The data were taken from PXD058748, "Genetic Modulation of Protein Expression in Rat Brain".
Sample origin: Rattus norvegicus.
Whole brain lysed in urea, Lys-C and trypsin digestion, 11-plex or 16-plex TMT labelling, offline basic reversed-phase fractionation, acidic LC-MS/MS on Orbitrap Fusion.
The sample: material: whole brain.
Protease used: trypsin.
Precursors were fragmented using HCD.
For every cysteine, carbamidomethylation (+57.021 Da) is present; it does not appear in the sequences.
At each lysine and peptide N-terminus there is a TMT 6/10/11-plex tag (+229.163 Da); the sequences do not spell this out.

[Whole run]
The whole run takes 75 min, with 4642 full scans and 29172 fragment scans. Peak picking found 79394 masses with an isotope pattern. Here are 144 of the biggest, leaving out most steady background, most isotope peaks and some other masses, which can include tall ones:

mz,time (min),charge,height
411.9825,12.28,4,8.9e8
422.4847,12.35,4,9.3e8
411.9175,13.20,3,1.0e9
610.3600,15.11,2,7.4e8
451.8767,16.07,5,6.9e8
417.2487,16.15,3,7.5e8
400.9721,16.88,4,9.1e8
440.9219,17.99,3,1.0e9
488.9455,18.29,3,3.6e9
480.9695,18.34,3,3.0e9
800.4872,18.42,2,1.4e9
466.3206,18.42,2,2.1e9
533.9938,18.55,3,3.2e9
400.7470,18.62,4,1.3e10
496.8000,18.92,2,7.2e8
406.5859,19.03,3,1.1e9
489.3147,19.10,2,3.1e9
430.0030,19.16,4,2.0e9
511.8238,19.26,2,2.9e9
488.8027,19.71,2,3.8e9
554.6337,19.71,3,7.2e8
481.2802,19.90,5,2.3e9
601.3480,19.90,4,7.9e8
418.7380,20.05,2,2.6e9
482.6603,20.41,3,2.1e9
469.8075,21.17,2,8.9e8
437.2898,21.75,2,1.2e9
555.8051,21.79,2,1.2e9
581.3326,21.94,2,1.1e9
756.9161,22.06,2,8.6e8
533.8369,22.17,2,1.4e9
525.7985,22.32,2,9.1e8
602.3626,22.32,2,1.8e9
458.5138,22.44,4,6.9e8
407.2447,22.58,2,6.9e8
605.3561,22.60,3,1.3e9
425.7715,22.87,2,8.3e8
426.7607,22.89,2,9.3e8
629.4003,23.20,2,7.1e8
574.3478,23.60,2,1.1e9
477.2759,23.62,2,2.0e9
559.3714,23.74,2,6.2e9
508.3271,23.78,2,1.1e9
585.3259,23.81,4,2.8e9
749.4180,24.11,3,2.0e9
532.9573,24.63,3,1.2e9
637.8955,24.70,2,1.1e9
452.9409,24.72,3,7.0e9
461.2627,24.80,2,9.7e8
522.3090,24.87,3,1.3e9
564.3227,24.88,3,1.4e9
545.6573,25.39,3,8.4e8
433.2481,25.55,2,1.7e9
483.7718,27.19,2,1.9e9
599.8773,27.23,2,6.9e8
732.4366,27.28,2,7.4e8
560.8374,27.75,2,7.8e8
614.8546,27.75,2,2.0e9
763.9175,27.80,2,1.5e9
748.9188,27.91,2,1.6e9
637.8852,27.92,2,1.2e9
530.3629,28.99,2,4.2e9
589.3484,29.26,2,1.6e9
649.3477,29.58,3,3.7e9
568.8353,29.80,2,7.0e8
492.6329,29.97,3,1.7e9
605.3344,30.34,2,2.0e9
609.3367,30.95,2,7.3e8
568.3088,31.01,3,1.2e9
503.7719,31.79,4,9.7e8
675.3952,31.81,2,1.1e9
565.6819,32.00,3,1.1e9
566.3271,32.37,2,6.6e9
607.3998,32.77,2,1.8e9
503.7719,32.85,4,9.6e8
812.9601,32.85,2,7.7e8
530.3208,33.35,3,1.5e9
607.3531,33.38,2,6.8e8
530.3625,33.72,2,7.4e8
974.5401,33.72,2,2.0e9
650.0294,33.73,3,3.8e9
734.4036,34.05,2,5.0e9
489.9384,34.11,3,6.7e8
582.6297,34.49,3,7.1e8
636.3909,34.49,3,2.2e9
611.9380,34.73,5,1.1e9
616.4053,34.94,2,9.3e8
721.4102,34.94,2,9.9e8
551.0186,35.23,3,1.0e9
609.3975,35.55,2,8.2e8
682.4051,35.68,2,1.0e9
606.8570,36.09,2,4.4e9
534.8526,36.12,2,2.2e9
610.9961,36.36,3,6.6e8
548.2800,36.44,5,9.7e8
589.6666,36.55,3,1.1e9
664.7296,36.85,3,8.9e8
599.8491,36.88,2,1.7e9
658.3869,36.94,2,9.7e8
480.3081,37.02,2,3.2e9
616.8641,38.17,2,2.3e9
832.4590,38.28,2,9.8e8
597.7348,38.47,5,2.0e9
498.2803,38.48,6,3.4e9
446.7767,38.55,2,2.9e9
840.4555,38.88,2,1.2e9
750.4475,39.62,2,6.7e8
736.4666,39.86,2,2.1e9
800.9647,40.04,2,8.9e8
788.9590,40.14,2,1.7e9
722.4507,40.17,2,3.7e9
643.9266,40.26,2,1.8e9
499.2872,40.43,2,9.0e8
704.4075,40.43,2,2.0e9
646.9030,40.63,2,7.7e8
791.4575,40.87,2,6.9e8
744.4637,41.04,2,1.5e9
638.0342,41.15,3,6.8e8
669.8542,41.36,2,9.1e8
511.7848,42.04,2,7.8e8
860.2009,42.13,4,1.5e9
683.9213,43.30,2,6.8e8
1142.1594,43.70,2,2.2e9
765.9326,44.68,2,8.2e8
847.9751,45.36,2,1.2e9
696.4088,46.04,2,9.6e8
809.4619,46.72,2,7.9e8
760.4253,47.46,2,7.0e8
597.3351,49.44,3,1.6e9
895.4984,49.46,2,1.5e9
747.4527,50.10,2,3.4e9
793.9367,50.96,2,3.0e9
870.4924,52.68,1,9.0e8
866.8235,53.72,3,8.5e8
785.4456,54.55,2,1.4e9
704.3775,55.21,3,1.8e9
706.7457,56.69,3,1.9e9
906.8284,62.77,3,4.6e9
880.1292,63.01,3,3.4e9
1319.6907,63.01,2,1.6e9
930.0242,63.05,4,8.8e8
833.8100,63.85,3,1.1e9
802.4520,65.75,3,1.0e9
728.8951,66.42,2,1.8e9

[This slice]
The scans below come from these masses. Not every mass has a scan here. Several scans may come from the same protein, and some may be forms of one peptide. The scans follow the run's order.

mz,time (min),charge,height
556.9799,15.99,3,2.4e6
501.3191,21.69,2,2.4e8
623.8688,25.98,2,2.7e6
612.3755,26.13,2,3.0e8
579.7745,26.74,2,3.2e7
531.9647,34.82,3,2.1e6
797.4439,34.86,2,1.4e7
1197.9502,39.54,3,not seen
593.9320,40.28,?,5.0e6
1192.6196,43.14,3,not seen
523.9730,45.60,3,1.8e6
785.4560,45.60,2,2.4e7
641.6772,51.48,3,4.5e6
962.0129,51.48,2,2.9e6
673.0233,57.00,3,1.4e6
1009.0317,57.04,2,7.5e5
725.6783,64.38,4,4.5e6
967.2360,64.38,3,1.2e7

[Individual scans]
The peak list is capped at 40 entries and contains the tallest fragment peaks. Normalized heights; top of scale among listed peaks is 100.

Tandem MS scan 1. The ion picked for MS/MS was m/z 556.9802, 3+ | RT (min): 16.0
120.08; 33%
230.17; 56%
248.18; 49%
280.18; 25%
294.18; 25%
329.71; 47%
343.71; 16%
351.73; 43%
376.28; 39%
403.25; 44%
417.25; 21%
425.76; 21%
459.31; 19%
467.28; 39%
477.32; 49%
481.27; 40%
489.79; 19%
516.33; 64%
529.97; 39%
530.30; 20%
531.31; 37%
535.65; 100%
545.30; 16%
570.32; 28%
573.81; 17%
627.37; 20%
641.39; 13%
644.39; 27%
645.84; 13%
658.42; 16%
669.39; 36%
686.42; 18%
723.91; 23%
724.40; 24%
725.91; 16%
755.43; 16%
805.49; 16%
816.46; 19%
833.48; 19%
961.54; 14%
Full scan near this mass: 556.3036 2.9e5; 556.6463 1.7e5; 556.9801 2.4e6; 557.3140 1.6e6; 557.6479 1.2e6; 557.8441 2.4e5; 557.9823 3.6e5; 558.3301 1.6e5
Best match: RNSVFQQGM[Oxidation]K
Confidence: near certain, 99%
Source protein: Sodium/potassium-transporting ATPase subunit alpha-3 (Atp1a3, P06687) (or a close relative)
Annotation:
ion	m/z
immonium F	120.08
tag ion	230.17
b3²⁺	294.18
b4²⁺	343.71
y1	376.28
b5²⁺	417.25
y2-CH4SO	459.31
b6²⁺	481.27
y3-CH4SO	516.33
precursor-CH4SO³⁺	535.65
b7²⁺	545.30
b3-NH3	570.32
b8²⁺	573.81
y4-CH4SO	644.39
a4	658.42
b4-NH3	669.39
b4	686.42
a5	805.49
b5-NH3	816.46
b5	833.48
b6	961.54

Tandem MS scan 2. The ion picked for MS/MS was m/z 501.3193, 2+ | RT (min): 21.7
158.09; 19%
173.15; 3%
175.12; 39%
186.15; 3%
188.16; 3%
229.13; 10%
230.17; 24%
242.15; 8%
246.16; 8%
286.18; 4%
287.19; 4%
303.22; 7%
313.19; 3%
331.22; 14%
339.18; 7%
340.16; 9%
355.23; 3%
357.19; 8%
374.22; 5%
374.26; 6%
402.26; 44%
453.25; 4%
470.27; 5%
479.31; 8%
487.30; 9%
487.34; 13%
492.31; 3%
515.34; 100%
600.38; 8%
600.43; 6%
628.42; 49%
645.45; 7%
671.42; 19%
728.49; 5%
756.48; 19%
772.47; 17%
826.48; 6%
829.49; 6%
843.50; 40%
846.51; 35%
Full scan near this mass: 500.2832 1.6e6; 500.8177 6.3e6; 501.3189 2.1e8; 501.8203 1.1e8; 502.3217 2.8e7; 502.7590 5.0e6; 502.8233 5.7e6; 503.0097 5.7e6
Best match: TALLQAR
Confidence: very likely, 90%
Annotation:
ion	m/z
y1-NH3	158.09
y1	175.12
y2-NH3	229.13
tag ion	230.17
LQ internal	242.15
y2	246.16
a1	303.22
LQA internal	313.19
b1	331.22
LLQ internal	355.23
y3-NH3	357.19
y3	374.22
a2	374.26
b2	402.26
y4-NH3	470.27
y4	487.30
a3	487.34
precursor-H2O²⁺	492.31
b3	515.34
y5	600.38
a4	600.43
b4	628.42
y6	671.42
a5	728.49
b5	756.48

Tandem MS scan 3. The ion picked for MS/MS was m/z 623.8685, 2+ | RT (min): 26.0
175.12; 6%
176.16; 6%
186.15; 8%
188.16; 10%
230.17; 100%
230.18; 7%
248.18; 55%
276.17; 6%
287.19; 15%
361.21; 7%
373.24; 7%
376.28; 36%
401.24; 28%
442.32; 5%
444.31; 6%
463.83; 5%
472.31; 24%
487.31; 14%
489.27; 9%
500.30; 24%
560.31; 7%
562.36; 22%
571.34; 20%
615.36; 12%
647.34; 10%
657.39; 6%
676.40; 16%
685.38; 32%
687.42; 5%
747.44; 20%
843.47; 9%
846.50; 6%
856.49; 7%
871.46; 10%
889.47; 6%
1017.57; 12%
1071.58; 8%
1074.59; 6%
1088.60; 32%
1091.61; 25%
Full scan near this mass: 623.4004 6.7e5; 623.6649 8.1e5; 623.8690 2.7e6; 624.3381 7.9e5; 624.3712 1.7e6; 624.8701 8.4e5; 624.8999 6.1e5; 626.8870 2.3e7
Best match: GNVANWK
Confidence: near certain, 99%
Source protein: Cationic amino acid transporter 2 (Slc7a2, B5D5N9)
Annotation:
ion	m/z
tag ion	230.17
b1	287.19
a2	373.24
y1	376.28
b2	401.24
a3	472.31
b3	500.30
y2	562.36
b4	571.34
precursor-NH3²⁺	615.36
a5	657.39
y3	676.40
b5	685.38
y4	747.44
a6	843.47
y5	846.50
b6	871.46

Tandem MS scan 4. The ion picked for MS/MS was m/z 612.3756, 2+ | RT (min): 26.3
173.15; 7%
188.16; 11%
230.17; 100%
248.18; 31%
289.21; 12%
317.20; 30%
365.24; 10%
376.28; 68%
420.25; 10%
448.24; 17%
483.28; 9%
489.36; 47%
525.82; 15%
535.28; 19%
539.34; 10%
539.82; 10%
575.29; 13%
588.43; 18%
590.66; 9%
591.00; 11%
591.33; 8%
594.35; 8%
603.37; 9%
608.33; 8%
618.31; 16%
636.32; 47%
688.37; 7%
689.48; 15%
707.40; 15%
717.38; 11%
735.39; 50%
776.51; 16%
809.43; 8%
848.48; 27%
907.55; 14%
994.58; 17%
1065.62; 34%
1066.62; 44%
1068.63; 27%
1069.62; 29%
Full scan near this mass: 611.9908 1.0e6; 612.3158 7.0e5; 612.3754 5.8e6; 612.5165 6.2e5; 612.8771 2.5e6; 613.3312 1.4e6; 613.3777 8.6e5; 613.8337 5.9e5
Best match: SMSTVIK
Confidence: toss-up, 55%
Next best: SMSTVLK, toss-up, 40%
Source protein: Plasma membrane calcium-transporting ATPase 1 (Atp2b1, P11505) (or a close relative)
Annotation (first sequence):
ion	m/z
tag ion	230.17
a1	289.21
b1	317.20
y1	376.28
a2	420.25
b2	448.24
y2	489.36
b3	535.28
y3	588.43
precursor-H2O²⁺	603.37
a4	608.33
b4-H2O	618.31
b4	636.32
y4	689.48
a5	707.40
b5-H2O	717.38
b5	735.39
y5	776.51
b6	848.48
y6	907.55

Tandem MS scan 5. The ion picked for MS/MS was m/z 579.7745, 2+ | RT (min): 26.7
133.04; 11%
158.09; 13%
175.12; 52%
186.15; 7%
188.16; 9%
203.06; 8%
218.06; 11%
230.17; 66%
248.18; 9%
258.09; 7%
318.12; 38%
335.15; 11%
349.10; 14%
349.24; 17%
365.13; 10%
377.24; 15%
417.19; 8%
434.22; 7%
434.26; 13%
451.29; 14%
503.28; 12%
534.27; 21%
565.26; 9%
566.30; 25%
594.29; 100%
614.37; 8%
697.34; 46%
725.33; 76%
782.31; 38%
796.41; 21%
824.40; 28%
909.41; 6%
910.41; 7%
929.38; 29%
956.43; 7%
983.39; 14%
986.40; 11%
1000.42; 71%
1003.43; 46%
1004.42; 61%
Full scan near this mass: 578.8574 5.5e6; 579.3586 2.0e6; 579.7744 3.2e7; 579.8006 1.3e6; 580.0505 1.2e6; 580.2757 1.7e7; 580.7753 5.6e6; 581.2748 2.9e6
Best match: FGCMVCR
Confidence: near certain, 99%
Source protein: Prostamide/prostaglandin F synthase (Prxl2b, D3ZVR7)
Annotation:
ion	m/z
immonium C(cam)	133.04
y1-NH3	158.09
y1	175.12
GC internal	218.06
tag ion	230.17
y2-NH3	318.12
y2	335.15
GCM internal	349.10
a1	349.24
b1	377.24
y3-NH3	417.19
y3	434.22
b2	434.26
y4	565.26
a3	566.30
b3	594.29
a4	697.34
b4	725.33
y6	782.31
a5	796.41
b5	824.40

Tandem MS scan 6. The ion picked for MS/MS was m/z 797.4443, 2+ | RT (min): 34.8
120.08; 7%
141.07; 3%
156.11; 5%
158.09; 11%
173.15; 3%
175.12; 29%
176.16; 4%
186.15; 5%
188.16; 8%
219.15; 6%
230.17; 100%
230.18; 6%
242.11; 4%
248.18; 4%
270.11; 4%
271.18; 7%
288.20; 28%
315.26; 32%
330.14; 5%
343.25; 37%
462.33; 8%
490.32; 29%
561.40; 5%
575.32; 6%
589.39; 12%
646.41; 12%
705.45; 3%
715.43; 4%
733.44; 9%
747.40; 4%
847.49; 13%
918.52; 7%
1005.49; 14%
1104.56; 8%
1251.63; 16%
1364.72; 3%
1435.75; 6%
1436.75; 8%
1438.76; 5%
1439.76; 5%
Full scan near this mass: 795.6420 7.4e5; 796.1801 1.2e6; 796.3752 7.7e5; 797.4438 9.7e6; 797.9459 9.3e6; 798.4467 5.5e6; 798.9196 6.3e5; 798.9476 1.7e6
Best match: IFVGSNATGTELR
Confidence: near certain, 99%
Source protein: Synaptotagmin-2 (Syt2, P29101)
Annotation:
ion	m/z
immonium F	120.08
y1-NH3	158.09
y1	175.12
tag ion	230.17
y2-NH3	271.18
y2	288.20
a1	315.26
GSNA internal	330.14
b1	343.25
a2	462.33
b2	490.32
a3	561.40
y5	575.32
b3	589.39
b4	646.41
a5	705.45
b5-H2O	715.43
b5	733.44
y7	747.40
b6	847.49
b7	918.52
y10	1005.49
y11	1104.56
y12	1251.63

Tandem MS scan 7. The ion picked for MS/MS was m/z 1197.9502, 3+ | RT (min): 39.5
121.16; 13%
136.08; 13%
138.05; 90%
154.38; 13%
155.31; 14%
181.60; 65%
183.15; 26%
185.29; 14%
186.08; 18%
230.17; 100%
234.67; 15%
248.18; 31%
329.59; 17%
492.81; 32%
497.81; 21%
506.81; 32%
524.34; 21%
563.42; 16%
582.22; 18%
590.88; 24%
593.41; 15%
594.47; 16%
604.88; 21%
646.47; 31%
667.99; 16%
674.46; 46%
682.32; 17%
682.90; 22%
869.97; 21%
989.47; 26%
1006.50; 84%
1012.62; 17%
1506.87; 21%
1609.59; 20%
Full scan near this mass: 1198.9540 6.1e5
Best match: SKPPGSPVSSM[Oxidation]SADQASSSPLLPLNSGEFSR
Confidence: toss-up, 60%
Source protein: Tether containing UBX domain for GLUT4 (Aspscr1, A6HLH6), if the peptide is right
Annotation:
ion	m/z
tag ion	230.17
b6-H2O²⁺	497.81
b6²⁺	506.81
b8²⁺	604.88
a2	646.47
b2	674.46
y6	682.32
b10-H2O²⁺	682.90
y9-NH3	989.47
y9	1006.50
b6	1012.62

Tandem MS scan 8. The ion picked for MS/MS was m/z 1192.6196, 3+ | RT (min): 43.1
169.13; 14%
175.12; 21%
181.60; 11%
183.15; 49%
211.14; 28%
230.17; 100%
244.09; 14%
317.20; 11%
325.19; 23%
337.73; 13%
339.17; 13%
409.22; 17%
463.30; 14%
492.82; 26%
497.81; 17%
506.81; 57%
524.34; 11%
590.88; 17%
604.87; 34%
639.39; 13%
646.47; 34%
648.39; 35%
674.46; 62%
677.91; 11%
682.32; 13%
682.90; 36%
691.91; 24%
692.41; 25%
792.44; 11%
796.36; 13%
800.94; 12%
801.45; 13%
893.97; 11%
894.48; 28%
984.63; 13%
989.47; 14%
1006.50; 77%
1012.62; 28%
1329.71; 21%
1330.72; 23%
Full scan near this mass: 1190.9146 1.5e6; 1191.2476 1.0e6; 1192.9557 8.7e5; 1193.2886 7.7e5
Best match: SKPPGSPVSSMSADQASSSPLLPLNSGEFSR
Confidence: near certain, 99%
Source protein: Tether containing UBX domain for GLUT4 (Aspscr1, A6HLH6)
Annotation:
ion	m/z
y1	175.12
PL-CO internal	183.15
PL internal	211.14
tag ion	230.17
DQ internal	244.09
b1	317.20
PLN internal	325.19
b2²⁺	337.73
PPGS internal	339.17
y3	409.22
b5²⁺	463.30
b6-H2O²⁺	497.81
b6²⁺	506.81
b8²⁺	604.87
b9-H2O²⁺	639.39
a2	646.47
b9²⁺	648.39
b2	674.46
y6	682.32
b10-H2O²⁺	682.90
b10²⁺	691.91
b10²⁺+i	692.41
y7	796.36
b12²⁺	800.94
b12²⁺+i	801.45
b14²⁺	893.97
a6	984.63
y9-NH3	989.47
y9	1006.50
b6	1012.62
y12	1329.71
y12+i	1330.72

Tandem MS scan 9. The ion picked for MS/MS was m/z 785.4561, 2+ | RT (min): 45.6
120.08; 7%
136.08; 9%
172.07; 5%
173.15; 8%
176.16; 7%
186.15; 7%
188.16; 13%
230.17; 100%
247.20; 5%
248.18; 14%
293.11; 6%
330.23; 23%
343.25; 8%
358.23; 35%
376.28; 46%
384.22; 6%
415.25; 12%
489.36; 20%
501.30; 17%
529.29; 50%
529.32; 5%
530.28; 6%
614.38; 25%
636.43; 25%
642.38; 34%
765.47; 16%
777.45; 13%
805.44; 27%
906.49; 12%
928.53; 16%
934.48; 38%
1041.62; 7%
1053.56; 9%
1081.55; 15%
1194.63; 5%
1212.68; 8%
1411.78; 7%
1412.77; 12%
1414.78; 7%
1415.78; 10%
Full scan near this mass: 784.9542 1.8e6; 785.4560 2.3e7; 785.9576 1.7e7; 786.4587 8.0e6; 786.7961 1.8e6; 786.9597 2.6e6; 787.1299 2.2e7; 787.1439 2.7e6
Best match: QGNLYEFLK
Confidence: near certain, 99%
Source protein: 5'-nucleotidase domain containing 3 (Nt5dc3, D3ZAI6)
Annotation:
ion	m/z
immonium F	120.08
immonium Y	136.08
GN internal	172.07
tag ion	230.17
YE internal	293.11
a1	330.23
b1	358.23
y1	376.28
b2	415.25
y2	489.36
a3	501.30
b3	529.29
a4	614.38
y3	636.43
b4	642.38
y4	765.47
a5	777.45
b5	805.44
a6	906.49
y5	928.53
b6	934.48
y6	1041.62
a7	1053.56
b7	1081.55
b8	1194.63
y8	1212.68

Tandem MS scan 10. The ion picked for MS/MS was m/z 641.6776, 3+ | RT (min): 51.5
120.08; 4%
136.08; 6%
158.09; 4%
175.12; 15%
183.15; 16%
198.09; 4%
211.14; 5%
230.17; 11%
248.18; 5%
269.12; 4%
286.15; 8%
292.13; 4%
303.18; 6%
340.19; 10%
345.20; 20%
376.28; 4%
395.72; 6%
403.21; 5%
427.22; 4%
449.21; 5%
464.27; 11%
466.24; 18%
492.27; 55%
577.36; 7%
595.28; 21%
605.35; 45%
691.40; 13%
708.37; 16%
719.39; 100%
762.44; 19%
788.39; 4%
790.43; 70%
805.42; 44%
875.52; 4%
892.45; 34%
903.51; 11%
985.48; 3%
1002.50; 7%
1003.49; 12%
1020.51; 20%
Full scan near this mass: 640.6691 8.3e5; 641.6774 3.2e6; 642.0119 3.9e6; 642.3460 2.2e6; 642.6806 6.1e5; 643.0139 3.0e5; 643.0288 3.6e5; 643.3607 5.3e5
Best match: DFLNALQSPIEYQR
Confidence: near certain, 99%
Source protein: Kalirin (Kalrn, P97924) (or a close relative)
Annotation:
ion	m/z
immonium F	120.08
immonium Y	136.08
y1-NH3	158.09
y1	175.12
PI-CO internal	183.15
PI internal	211.14
tag ion	230.17
y2-NH3	286.15
YQ internal	292.13
y2	303.18
PIE internal	340.19
b1	345.20
y6²⁺	403.21
SPIE internal	427.22
y3-NH3	449.21
a2	464.27
y3	466.24
b2	492.27
a3	577.36
y4	595.28
b3	605.35
a4	691.40
y5	708.37
b4	719.39
a5	762.44
y6-NH3	788.39
b5	790.43
y6	805.42
a6	875.52
y7	892.45
b6	903.51
y8-H2O	1002.50
y8-NH3	1003.49
y8	1020.51

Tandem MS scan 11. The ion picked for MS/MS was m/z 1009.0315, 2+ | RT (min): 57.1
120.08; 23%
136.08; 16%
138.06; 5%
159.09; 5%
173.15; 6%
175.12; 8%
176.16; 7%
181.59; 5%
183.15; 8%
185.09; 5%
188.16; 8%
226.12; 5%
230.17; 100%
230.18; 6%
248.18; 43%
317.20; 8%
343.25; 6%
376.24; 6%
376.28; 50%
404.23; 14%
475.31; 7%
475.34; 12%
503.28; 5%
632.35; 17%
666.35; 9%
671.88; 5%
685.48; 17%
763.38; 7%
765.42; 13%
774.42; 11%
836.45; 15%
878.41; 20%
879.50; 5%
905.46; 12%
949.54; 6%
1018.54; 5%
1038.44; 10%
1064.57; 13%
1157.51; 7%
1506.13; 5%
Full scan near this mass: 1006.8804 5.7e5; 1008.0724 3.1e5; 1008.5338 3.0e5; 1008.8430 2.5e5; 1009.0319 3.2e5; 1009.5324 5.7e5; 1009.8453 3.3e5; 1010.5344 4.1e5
Best match: SSVEMDCFFPLVK
Confidence: near certain, 99%
Source protein: Kalirin (Kalrn, P97924)
Annotation:
ion	m/z
immonium F	120.08
tag ion	230.17
b1	317.20
a2	376.24
y1	376.28
b2	404.23
a3	475.31
y2	475.34
b4	632.35
y4	685.48
b5	763.38
b6	878.41
b7	1038.44

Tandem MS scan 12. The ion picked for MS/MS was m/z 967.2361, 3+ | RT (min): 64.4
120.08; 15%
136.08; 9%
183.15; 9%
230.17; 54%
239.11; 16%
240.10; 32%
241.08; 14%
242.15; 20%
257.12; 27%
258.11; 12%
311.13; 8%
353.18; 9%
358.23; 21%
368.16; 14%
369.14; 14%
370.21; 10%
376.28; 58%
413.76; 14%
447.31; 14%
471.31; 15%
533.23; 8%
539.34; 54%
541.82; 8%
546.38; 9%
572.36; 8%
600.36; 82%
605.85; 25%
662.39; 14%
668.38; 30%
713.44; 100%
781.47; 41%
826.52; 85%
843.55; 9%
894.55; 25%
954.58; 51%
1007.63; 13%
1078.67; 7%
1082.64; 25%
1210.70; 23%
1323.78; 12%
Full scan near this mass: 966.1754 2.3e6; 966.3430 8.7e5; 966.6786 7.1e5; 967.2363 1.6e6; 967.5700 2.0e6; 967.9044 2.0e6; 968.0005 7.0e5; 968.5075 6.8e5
Best match: QLEILQQQLLQEQALLLEYK
Confidence: near certain, 99%
Source protein: non-specific serine/threonine protein kinase (Mink1, A0A0G2JV77)
Annotation:
ion	m/z
immonium Y	136.08
tag ion	230.17
QE-H2O internal	240.10
LQ internal	242.15
QQ internal	257.12
QE internal	258.11
b1	358.23
LQQ internal	370.21
y1	376.28
b2	471.31
y2	539.34
a3	572.36
b3	600.36
y3	668.38
b4	713.44
y4	781.47
b5	826.52
y5	894.55
b6	954.58
y6	1007.63
y7	1078.67
b7	1082.64
b8	1210.70
b9	1323.78

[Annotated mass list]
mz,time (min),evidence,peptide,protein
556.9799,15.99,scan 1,RNSVFQQGM[Oxidation]K,Atp1a3 (or a close relative)
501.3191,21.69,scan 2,TALLQAR,-
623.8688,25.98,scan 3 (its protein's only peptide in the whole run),GNVANWK,Slc7a2 (rests on one peptide)
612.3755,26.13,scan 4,SMSTVIK (I or L uncertain),Atp2b1 (or a close relative)
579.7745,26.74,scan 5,FGCMVCR,Prxl2b
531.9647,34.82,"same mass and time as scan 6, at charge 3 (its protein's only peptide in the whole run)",IFVGSNATGTELR,Syt2 (rests on one peptide)
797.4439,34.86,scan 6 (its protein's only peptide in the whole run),IFVGSNATGTELR,Syt2 (rests on one peptide)
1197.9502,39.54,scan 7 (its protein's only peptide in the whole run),SKPPGSPVSSM[Oxidation]SADQASSSPLLPLNSGEFSR (uncertain),"Aspscr1, if the peptide is right (rests on one peptide)"
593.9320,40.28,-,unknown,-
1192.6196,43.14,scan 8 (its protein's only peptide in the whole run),SKPPGSPVSSMSADQASSSPLLPLNSGEFSR,Aspscr1 (rests on one peptide)
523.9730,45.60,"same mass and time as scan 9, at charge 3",QGNLYEFLK,Nt5dc3
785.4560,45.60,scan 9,QGNLYEFLK,Nt5dc3
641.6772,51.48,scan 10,DFLNALQSPIEYQR,Kalrn (or a close relative)
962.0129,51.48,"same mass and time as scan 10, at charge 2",DFLNALQSPIEYQR,Kalrn (or a close relative)
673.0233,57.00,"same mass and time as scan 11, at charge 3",SSVEMDCFFPLVK,Kalrn
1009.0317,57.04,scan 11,SSVEMDCFFPLVK,Kalrn
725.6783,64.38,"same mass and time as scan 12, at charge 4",QLEILQQQLLQEQALLLEYK,Mink1
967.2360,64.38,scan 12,QLEILQQQLLQEQALLLEYK,Mink1

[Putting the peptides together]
- Scans 10 and 11: 2 peptides of Kalirin (Kalrn, P97924). These scans cover residues 1686-1698 and 2202-2215 of its 2959 residues. 1 of the peptides could also come from a close relative.